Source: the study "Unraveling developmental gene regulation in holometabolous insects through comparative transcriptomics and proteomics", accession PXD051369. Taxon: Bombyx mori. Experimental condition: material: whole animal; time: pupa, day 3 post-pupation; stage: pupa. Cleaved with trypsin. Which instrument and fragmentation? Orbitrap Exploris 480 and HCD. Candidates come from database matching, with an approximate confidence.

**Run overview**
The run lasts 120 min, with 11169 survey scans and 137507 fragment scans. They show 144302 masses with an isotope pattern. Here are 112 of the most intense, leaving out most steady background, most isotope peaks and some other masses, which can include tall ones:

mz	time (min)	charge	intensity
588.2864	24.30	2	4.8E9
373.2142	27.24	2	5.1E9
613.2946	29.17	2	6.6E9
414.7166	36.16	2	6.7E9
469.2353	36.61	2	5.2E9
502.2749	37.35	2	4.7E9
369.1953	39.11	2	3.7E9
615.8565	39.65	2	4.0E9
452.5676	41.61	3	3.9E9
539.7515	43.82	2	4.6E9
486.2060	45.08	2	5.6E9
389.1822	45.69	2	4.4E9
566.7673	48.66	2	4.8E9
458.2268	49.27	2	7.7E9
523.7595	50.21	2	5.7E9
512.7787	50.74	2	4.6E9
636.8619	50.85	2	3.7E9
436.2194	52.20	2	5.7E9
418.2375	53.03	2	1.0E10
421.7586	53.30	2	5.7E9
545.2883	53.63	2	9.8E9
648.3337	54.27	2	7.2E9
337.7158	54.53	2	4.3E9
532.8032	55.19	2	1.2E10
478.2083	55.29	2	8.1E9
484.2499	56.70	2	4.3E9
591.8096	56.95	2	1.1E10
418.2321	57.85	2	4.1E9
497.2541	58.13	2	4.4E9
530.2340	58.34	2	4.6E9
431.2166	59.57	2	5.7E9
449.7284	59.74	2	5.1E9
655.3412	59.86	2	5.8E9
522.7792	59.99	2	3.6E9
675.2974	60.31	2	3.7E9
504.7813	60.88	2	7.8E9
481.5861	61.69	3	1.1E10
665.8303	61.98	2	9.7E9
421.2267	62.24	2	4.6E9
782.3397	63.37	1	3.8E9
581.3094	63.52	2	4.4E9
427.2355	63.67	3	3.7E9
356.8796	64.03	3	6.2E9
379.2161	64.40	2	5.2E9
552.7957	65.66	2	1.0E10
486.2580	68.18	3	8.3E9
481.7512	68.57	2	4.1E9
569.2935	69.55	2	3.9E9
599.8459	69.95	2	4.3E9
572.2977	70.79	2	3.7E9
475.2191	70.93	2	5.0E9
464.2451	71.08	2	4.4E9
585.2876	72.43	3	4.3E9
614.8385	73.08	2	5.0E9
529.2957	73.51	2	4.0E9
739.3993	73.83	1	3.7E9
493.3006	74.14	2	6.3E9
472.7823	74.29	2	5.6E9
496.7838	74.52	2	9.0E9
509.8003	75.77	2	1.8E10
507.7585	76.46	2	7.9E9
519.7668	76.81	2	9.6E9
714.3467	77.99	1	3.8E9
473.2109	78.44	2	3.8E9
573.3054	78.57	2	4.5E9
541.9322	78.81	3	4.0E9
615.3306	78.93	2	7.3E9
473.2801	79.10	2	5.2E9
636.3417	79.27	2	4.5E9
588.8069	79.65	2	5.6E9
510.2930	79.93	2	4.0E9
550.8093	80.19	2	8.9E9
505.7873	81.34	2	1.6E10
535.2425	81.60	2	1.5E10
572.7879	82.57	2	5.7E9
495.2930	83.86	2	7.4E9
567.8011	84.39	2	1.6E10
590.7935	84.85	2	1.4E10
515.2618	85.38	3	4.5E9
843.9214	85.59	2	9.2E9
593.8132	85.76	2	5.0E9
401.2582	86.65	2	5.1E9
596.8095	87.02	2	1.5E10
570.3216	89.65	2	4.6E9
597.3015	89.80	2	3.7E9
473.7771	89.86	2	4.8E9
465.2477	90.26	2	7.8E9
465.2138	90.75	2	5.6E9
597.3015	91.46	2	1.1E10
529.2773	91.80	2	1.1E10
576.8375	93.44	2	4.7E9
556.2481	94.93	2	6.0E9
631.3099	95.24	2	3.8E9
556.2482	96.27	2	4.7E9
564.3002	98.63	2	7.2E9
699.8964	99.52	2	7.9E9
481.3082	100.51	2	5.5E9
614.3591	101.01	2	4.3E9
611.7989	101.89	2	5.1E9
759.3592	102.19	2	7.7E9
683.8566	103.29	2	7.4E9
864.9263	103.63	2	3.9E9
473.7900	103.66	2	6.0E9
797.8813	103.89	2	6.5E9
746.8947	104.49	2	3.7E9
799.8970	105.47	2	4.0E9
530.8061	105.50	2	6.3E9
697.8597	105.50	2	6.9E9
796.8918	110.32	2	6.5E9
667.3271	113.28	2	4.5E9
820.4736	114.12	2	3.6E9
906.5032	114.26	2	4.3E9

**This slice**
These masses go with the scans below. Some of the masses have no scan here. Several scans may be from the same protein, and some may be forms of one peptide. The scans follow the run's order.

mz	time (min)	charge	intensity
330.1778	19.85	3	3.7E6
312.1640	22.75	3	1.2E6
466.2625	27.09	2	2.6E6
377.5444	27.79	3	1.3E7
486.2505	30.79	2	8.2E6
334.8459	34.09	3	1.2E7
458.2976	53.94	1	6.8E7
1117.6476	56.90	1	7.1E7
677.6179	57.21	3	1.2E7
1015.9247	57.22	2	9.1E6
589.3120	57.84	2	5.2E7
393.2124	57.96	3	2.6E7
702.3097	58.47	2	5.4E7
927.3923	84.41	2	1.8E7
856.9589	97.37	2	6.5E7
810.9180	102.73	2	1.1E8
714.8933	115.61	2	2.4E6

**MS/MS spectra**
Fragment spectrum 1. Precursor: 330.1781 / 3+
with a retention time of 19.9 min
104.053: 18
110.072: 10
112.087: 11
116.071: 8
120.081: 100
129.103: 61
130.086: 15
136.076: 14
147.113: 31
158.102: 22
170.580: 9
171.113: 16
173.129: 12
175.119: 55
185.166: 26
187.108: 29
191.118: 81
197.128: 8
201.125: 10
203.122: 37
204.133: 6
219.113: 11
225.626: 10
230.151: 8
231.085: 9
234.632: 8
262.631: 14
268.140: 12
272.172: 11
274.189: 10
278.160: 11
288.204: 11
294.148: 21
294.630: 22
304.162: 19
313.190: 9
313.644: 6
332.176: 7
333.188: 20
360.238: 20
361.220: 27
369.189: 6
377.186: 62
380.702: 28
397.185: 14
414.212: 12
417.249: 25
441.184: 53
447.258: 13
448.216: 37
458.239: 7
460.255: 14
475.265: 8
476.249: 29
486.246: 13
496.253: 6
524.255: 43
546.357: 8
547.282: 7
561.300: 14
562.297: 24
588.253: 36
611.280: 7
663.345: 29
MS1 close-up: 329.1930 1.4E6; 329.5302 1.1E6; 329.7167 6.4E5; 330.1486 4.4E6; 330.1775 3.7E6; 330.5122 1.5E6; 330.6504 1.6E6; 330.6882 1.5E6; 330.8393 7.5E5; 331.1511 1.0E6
Annotation: y1 at 175.119, y2 at 274.189, y3 at 361.220, y4 at 476.249, b3 at 414.212, y4-H2O at 458.239, b2-NH3 at 268.140, b3-NH3 at 397.185, b4-NH3 at 496.253, b5-NH3 at 611.280, imm. R-NH3 at 112.087
Plausible peptides:
  QREVDSVR (90%)
Source protein: Cuticlin-1 (A0A8R1WID7)

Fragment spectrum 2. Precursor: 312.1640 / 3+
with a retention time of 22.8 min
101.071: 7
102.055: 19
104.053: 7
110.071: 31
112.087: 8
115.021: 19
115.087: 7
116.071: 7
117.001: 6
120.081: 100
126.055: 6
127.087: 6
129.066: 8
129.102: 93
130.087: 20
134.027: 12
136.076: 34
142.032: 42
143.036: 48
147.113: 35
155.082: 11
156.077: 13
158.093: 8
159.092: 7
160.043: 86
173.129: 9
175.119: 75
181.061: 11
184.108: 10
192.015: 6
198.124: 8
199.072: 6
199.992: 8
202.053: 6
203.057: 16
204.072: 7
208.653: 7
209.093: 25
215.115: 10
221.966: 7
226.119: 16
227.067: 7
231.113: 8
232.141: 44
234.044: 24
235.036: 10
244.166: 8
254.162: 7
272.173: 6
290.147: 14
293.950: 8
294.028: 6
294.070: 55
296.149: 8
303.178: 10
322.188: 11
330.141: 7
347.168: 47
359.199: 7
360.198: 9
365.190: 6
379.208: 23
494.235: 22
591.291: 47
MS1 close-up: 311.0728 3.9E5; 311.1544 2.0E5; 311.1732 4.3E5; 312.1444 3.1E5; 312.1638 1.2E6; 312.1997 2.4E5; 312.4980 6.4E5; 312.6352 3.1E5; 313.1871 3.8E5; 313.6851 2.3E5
Annotation: y1 at 175.119, y2 at 232.141, y3 at 347.168, y4 at 494.235, y5 at 591.291, y5++ at 296.149, y6++ at 360.198, y1-NH3 at 158.093, y2-NH3 at 215.115, y3-NH3 at 330.141, b2-NH3 at 199.072, imm. R-NH3 at 112.087, imm. F at 120.081
Plausible peptides:
  TNKPFN(deam)GR (99%)
Source protein: Cuticlin-1 (A0A8R1WID7)

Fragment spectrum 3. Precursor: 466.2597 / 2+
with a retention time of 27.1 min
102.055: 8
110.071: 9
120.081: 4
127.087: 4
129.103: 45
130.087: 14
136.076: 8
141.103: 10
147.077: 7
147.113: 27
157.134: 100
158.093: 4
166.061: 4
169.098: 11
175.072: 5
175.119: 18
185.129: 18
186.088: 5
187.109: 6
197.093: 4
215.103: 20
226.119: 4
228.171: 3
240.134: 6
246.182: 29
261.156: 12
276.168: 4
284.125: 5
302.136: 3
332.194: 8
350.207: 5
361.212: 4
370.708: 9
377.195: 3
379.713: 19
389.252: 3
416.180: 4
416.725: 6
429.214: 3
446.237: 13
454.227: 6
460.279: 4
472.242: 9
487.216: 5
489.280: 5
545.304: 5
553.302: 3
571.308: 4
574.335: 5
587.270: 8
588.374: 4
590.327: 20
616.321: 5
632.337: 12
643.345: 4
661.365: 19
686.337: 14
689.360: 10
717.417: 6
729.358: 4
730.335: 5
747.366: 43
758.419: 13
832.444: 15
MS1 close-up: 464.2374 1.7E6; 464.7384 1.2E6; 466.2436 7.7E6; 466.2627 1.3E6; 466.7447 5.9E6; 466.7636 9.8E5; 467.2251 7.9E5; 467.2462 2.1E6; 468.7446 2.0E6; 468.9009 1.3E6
Annotation: y1 at 147.113, y2 at 246.182, y3 at 361.212, y4 at 460.279, y5 at 588.374, y6 at 717.417, y7 at 832.444, y7++ at 416.725, b2 at 215.103, b4 at 472.242, b5 at 571.308, b6 at 686.337, y1-H2O at 129.103, y1-NH3 at 130.087, y2-H2O at 228.171, y6-H2O++ at 350.207, b2-H2O at 197.093, b4-H2O at 454.227, b5-H2O at 553.302, a2 at 187.109, imm. E at 102.055
Plausible peptides:
  VDEKVDVK (99%)
Source protein: Gamma-interferon-inducible lysosomal thiol reductase (A0A8R1WJK2)

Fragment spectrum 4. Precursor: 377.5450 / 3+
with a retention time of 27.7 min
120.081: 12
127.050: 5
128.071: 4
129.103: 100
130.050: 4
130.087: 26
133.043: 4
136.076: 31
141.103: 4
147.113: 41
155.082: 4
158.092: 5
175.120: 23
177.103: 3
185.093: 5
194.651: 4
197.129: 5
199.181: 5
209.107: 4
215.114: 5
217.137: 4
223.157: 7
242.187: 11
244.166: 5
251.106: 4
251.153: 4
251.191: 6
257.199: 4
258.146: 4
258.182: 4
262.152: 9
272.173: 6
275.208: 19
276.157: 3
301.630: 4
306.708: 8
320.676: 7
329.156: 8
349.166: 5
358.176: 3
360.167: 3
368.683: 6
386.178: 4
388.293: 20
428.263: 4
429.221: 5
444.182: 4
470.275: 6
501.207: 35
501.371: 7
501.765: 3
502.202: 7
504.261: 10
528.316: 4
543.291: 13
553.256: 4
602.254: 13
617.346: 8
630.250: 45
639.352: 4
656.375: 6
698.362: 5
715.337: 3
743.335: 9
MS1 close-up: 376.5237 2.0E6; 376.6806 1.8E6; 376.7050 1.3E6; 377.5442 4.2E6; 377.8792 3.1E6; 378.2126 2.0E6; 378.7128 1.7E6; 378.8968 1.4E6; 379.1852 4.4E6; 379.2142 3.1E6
Annotation: y1 at 147.113, y2 at 275.208, y3 at 388.293, y3++ at 194.651, y4 at 501.371, y4++ at 251.191, b3 at 329.156, b4 at 386.178, b5 at 501.207, b5++ at 251.106, b6 at 630.250, b7 at 743.335, y1-H2O at 129.103, y1-NH3 at 130.087, y2-H2O at 257.199, y2-NH3 at 258.182, y5-H2O++ at 306.708, a6 at 602.254, a7 at 715.337, internal-DRGD at 444.182
Plausible peptides:
  GDRGDELLKK (99%)
Source protein: Gamma-interferon-inducible lysosomal thiol reductase (A0A8R1WJK2)

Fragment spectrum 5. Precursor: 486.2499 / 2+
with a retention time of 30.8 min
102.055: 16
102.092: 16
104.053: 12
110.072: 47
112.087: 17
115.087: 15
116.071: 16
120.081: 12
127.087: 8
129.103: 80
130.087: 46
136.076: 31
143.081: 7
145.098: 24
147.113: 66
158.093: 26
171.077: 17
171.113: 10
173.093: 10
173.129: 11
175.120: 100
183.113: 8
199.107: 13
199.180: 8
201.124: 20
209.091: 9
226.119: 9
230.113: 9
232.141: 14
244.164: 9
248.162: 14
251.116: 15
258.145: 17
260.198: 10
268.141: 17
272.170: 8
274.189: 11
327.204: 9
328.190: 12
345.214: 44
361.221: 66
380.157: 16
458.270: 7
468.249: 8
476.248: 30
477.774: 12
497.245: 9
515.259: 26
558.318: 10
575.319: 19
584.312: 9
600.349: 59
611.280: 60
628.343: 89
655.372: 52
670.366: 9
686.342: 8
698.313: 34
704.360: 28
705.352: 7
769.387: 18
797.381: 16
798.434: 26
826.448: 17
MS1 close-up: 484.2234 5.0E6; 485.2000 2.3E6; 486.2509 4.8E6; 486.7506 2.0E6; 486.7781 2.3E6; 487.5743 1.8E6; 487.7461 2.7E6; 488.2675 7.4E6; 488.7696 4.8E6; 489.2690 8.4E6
Relative to scan 1, the neutral mass is about 17.03 Da lighter. The peaks in common include scan 1's y1, y2, y3 and y4.
Annotation: y1 at 175.120, y2 at 274.189, y3 at 361.221, y4 at 476.248, y5 at 575.319, y6 at 704.360, b2 at 268.141, b5 at 611.280, b6 at 698.313, b7 at 797.381, y1-NH3 at 158.093, y4-NH3++ at 230.113, b2-NH3 at 251.116, b3-NH3 at 380.157, a7 at 769.387, imm. E at 102.055, imm. R-NH3 at 112.087
Plausible peptides:
  (pyro)-QREVDSVR (99%)
Source protein: Cuticlin-1 (A0A8R1WID7)

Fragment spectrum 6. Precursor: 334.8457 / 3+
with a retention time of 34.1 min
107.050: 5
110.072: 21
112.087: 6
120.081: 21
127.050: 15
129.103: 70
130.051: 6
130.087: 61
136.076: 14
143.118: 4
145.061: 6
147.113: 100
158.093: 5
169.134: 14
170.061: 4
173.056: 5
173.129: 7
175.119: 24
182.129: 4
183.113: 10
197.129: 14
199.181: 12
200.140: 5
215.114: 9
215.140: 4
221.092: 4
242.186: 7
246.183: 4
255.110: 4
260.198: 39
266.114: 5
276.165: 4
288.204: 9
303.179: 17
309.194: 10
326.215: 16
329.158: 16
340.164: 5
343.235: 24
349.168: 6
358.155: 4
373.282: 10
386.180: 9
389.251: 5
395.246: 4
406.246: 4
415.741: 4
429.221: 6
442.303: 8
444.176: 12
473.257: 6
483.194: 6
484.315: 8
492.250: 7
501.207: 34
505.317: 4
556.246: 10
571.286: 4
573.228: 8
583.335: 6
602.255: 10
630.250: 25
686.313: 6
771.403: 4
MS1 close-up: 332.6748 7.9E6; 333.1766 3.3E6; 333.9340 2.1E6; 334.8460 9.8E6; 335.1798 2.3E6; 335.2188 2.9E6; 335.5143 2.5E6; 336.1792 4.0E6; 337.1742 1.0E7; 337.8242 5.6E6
Against scan 4, the neutral mass is about 128.10 Da lighter. Recurring here: scan 4's b3, b4, b5, b6 and y1. Moved by the same mass: scan 4's y3 to 260.198 (y2 here), y4 to 373.282 (y3 here).
Annotation: y1 at 147.113, y2 at 260.198, y3 at 373.282, y7++ at 415.741, y8++ at 473.257, b2 at 173.056, b3 at 329.158, b4 at 386.180, b5 at 501.207, b6 at 630.250, y1-H2O at 129.103, y1-NH3 at 130.087, y2-H2O at 242.186, y4-H2O at 484.315, b5-H2O at 483.194, a2 at 145.061, a6 at 602.255, imm. R-NH3 at 112.087
Plausible peptides:
  GDRGDELLK (99%)
Source protein: Gamma-interferon-inducible lysosomal thiol reductase (A0A8R1WJK2)

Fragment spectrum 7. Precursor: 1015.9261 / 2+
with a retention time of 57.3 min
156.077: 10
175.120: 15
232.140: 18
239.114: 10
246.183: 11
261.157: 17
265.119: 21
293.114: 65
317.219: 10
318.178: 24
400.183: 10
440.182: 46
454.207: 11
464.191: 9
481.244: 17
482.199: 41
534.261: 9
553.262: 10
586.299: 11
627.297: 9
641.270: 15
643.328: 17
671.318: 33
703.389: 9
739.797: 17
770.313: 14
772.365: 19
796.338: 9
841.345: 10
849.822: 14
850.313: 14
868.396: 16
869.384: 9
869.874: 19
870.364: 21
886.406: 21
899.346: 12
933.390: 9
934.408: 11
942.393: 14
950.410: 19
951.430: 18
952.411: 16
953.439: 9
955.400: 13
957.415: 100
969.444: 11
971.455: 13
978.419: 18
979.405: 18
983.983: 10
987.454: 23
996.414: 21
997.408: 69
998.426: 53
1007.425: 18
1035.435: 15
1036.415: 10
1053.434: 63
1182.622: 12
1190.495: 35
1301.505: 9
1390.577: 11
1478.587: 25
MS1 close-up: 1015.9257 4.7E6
Annotation: y2 at 261.157, y3 at 318.178, y4 at 481.244, y5 at 641.270, y6 at 770.313, y7 at 899.346, y8 at 996.414, y9 at 1053.434, y10 at 1190.495, y12 at 1478.587, y12++ at 739.797, y13++ at 796.338, y14++ at 869.874, y15++ at 934.408, b2 at 293.114, b3 at 440.182, b4 at 553.262, b6 at 841.345, b7 at 978.419, b8 at 1035.435, b11 at 1390.577, y9-NH3 at 1036.415, y11-NH3 at 1301.505, a2 at 265.119, precursor-NH3++ at 1007.425
Plausible peptides:
  YEFIC(cam)QHGPEEC(cam)YGNK (99%)
Source protein: Gamma-interferon-inducible lysosomal thiol reductase (A0A8R1WJK2)

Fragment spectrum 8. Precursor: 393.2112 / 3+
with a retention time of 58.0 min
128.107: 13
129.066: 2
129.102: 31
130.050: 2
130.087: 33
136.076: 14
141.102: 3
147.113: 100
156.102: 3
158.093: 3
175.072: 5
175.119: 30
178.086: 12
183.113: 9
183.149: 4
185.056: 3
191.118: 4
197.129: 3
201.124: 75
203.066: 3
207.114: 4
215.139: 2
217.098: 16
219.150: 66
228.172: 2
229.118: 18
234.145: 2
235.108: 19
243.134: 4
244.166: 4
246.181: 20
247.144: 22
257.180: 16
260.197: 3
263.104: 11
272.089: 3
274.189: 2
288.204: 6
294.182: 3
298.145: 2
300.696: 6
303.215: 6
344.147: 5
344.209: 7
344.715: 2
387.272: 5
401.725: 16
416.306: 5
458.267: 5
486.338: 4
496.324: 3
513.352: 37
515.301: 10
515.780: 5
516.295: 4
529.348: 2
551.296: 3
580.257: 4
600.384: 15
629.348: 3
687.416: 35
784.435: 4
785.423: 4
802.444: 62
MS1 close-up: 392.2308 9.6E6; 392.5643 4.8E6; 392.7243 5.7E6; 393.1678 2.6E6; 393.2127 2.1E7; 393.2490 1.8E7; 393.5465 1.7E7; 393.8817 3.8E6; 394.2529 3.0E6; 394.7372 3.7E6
Annotation: y1 at 175.119, y2 at 303.215, y4 at 513.352, y4++ at 257.180, y5 at 600.384, y5++ at 300.696, y6 at 687.416, y6++ at 344.209, y7 at 802.444, y7++ at 401.725, y8++ at 458.267, y9++ at 515.780, b2 at 263.104, y1-NH3 at 158.093, y4-NH3 at 496.324, y7-H2O at 784.435, y7-NH3 at 785.423, a2 at 235.108, internal-DID at 344.147
Plausible peptides:
  FDIDSSPIKR (99%)
Source protein: Gamma-interferon-inducible lysosomal thiol reductase (A0A8R1WJK2)

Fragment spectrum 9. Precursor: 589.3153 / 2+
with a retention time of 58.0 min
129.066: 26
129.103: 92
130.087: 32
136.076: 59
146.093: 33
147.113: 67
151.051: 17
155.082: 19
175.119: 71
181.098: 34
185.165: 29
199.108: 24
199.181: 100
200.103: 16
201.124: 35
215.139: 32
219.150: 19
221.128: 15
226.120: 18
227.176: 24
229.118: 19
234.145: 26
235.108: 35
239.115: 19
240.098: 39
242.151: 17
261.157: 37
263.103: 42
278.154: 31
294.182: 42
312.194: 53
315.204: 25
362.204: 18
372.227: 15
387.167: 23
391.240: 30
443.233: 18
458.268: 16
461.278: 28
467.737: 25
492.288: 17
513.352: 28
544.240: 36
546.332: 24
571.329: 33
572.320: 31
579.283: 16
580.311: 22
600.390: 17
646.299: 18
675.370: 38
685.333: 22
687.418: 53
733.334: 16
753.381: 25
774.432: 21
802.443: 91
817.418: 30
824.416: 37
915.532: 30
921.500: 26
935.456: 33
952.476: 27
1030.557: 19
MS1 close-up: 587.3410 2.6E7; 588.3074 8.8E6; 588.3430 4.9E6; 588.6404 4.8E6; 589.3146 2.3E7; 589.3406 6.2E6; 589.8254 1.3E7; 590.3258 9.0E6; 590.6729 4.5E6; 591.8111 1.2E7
Same neutral mass as scan 8, at another charge and at about the same time. The peaks in common include that scan's b2, y1, y4, y5, y6, y7 and y8++.
Annotation: y1 at 175.119, y4 at 513.352, y5 at 600.390, y6 at 687.418, y7 at 802.443, y8 at 915.532, y8++ at 458.268, y9 at 1030.557, b2 at 263.103, a2 at 235.108, precursor-H2O++ at 580.311
Plausible peptides:
  FDIDSSPIKR (99%)
Source protein: Gamma-interferon-inducible lysosomal thiol reductase (A0A8R1WJK2)

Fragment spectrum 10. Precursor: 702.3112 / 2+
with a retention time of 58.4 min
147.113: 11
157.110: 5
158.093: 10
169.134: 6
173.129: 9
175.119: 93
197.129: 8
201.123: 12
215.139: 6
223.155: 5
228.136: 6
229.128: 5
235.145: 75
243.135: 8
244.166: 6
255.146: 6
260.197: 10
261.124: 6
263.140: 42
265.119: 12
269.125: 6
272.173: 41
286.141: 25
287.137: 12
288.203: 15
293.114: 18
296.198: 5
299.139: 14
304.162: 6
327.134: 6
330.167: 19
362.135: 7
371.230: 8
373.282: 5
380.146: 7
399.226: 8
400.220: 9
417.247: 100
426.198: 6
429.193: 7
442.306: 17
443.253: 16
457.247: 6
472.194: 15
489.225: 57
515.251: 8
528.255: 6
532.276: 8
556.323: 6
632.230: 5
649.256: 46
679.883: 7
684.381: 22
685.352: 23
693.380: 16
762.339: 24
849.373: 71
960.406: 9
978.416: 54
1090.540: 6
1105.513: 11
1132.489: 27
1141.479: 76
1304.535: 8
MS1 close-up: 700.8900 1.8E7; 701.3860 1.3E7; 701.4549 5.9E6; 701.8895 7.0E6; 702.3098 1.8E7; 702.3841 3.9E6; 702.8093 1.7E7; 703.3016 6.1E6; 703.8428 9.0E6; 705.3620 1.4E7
Annotation: y1 at 175.119, y4 at 489.225, y5 at 649.256, y6 at 762.339, y7 at 849.373, y8 at 978.416, y9 at 1141.479, y10 at 1304.535, b2 at 263.140, y1-H2O at 157.110, y1-NH3 at 158.093, y4-NH3 at 472.194, y5-NH3 at 632.230, y8-H2O at 960.406, a2 at 235.145, internal-SL-CO at 173.129, internal-SL at 201.123, internal-YE-CO at 265.119, internal-YE at 293.114, internal-YY-CO at 299.139, internal-YY at 327.134, internal-ESL at 330.167, internal-YES-H2O at 362.135, internal-YES at 380.146
Plausible peptides:
  VYYESLC(cam)PGC(cam)R (99%)
Source protein: Gamma-interferon-inducible lysosomal thiol reductase (A0A8R1WJK2)

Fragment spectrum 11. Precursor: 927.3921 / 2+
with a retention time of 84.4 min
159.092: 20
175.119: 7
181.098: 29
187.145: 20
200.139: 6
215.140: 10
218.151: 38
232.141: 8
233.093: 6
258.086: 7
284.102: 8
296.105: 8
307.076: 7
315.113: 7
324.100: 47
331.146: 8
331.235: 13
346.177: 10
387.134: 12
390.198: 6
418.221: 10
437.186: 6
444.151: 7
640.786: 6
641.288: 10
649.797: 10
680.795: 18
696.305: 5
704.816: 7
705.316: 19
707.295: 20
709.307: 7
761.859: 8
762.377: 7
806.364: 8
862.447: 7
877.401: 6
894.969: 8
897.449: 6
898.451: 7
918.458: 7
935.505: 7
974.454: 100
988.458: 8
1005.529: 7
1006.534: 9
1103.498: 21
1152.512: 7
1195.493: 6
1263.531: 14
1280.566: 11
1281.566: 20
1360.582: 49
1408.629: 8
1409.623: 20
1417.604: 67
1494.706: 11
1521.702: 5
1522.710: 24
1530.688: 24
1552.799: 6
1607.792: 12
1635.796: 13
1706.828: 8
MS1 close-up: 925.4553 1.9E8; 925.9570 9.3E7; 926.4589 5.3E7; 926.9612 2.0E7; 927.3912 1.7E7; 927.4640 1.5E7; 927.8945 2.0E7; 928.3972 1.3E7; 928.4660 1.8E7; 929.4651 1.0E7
Annotation: y1 at 175.119, y2 at 232.141, y3 at 418.221, y5 at 707.295, y6 at 806.364, y7 at 877.401, y8 at 974.454, y9 at 1103.498, y10 at 1263.531, y11 at 1360.582, y11++ at 680.795, y12 at 1417.604, y12++ at 709.307, y13 at 1530.688, b2 at 324.100, b3 at 437.186, a2 at 296.105, internal-GPC(cam) at 315.113, internal-C(cam)LG at 331.146, internal-PC(cam)E at 387.134, imm. W at 159.092
Plausible peptides:
  YC(cam)LGPC(cam)EPAVC(cam)EWGR (99%)
Source protein: Cuticlin-1 (A0A8R1WID7)

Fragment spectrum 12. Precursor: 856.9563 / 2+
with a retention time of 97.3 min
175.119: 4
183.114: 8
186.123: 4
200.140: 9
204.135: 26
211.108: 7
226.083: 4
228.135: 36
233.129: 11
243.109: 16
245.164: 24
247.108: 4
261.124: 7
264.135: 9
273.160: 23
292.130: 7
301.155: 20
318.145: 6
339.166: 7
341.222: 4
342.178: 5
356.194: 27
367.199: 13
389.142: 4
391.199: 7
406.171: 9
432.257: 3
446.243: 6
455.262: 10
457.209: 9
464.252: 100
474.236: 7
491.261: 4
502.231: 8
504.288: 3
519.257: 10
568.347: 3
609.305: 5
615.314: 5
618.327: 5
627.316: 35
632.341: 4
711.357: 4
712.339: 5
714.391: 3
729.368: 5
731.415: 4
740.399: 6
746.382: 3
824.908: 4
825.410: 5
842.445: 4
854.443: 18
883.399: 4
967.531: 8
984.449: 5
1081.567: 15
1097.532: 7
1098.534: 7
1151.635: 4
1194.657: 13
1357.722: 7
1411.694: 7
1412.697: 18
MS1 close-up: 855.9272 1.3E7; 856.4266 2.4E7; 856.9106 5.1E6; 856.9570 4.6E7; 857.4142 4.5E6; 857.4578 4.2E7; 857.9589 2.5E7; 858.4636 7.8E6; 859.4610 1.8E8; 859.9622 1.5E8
Annotation: y2 at 204.135, y3 at 367.199, y4 at 464.252, y5 at 627.316, y6 at 740.399, y7 at 854.443, y8 at 967.531, y9 at 1081.567, y10 at 1194.657, y11 at 1357.722, b2 at 228.135, b3 at 356.194, b4 at 519.257, b5 at 632.341, b6 at 746.382, y2-H2O at 186.123, y4-H2O at 446.243, b2-NH3 at 211.108, b3-NH3 at 339.166, b4-NH3 at 502.231, b5-NH3 at 615.314, b7-NH3 at 842.445, a2 at 200.140, a4 at 491.261, internal-YP-CO at 233.129, internal-NQ at 243.109, internal-YP at 261.124, internal-QY-CO at 264.135, internal-QY at 292.130, internal-PYG at 318.145, internal-LNI at 341.222, internal-NIN at 342.178, internal-YLN at 391.199, internal-NQY at 406.171, internal-LNIN at 455.262
Plausible peptides:
  LNQYLNINIYPYGK (99%)
Source protein: Gamma-interferon-inducible lysosomal thiol reductase (A0A8R1WJK2)

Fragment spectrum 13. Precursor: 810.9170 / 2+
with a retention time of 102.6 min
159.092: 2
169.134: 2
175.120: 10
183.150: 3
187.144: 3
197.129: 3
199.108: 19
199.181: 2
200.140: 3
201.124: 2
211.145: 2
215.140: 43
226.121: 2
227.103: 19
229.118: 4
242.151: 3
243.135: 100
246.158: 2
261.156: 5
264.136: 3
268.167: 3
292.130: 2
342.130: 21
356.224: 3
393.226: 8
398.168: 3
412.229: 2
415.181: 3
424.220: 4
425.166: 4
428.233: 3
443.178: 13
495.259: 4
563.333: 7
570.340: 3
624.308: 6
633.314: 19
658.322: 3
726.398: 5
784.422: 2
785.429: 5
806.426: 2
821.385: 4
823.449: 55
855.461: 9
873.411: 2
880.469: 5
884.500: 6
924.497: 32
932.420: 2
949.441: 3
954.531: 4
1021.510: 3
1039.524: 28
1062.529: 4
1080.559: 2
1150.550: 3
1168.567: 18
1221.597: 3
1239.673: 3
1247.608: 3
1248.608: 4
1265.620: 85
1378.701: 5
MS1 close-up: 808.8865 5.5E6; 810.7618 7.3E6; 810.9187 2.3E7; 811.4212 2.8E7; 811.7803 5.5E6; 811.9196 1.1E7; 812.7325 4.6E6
Annotation: y1 at 175.120, y2 at 246.158, y3 at 393.226, y5 at 563.333, y6 at 726.398, y7 at 823.449, y7++ at 412.229, y8 at 924.497, y9 at 1039.524, y10 at 1168.567, y11 at 1265.620, y11++ at 633.314, y12 at 1378.701, b2 at 243.135, y7-NH3 at 806.426, y9-H2O at 1021.510, y10-H2O at 1150.550, y11-H2O at 1247.608, y11-H2O++ at 624.308, a2 at 215.140, internal-IP-CO at 183.150, internal-TP at 199.108, internal-IP at 211.145, internal-PE at 227.103, internal-PED at 342.130, internal-PEDT at 443.178, y11-H2O M+1 at 1248.608
Plausible peptides:
  IEIPEDTPYGIFAR (99%)
Source protein: Cuticlin-1 (A0A8R1WID7)
Apparently also in the isolation window: LDAKPTASAVEATLIQYYAYNK (3+), giving b2 at 229.118, y2 at 261.156, y3 at 424.220, y4 at 495.259, y5 at 658.322, b8 at 784.422, y6 at 821.385, b9 at 855.461, y7 at 949.441, b10 at 954.531, y8 at 1062.529

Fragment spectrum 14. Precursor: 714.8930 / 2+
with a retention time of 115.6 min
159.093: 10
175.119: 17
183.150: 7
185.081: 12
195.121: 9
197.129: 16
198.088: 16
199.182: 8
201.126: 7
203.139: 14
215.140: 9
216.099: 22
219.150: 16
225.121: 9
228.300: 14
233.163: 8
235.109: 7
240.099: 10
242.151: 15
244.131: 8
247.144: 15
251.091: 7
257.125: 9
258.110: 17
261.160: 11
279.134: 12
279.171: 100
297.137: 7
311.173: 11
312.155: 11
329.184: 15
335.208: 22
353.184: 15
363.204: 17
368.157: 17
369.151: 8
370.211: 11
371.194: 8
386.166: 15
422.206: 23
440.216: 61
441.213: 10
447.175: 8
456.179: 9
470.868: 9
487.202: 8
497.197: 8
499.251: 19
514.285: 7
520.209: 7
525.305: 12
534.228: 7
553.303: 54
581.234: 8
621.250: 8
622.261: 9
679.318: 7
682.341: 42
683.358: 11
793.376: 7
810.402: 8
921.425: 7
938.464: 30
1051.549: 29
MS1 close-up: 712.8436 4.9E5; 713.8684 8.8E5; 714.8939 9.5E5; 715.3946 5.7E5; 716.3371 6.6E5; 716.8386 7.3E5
Annotation: no ion series assigned
Plausible peptides: none found

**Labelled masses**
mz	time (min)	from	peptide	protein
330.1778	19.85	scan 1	QREVDSVR	Cuticlin-1 (A0A8R1WID7)
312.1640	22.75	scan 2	TNKPFN(deam)GR	Cuticlin-1 (A0A8R1WID7)
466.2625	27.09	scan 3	VDEKVDVK	Gamma-interferon-inducible lysosomal thiol reductase (A0A8R1WJK2)
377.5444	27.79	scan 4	GDRGDELLKK	Gamma-interferon-inducible lysosomal thiol reductase (A0A8R1WJK2)
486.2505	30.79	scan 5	(pyro)-QREVDSVR	Cuticlin-1 (A0A8R1WID7)
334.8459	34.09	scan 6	GDRGDELLK	Gamma-interferon-inducible lysosomal thiol reductase (A0A8R1WJK2)
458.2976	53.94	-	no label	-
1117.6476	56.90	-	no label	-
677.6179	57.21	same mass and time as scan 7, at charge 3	YEFIC(cam)QHGPEEC(cam)YGNK	Gamma-interferon-inducible lysosomal thiol reductase (A0A8R1WJK2)
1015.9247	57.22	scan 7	YEFIC(cam)QHGPEEC(cam)YGNK	Gamma-interferon-inducible lysosomal thiol reductase (A0A8R1WJK2)
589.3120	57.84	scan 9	FDIDSSPIKR	Gamma-interferon-inducible lysosomal thiol reductase (A0A8R1WJK2)
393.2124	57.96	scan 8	FDIDSSPIKR	Gamma-interferon-inducible lysosomal thiol reductase (A0A8R1WJK2)
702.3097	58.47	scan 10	VYYESLC(cam)PGC(cam)R	Gamma-interferon-inducible lysosomal thiol reductase (A0A8R1WJK2)
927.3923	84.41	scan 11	YC(cam)LGPC(cam)EPAVC(cam)EWGR	Cuticlin-1 (A0A8R1WID7)
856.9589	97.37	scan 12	LNQYLNINIYPYGK	Gamma-interferon-inducible lysosomal thiol reductase (A0A8R1WJK2)
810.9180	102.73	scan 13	IEIPEDTPYGIFAR	Cuticlin-1 (A0A8R1WID7)
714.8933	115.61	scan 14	no label	-

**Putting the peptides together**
- Scans 1, 2, 5, 11 and 13: 4 peptides of Cuticlin-1 (A0A8R1WID7). These scans cover residues 374-381, 487-494, 503-516 and 577-591 of its 704 residues.
- Scans 3, 4, 6, 7, 8, 9, 10 and 12: 7 peptides of Gamma-interferon-inducible lysosomal thiol reductase (A0A8R1WJK2). These scans cover residues 52-70, 84-97, 107-122, 166-175 and 179-188 of its 241 residues.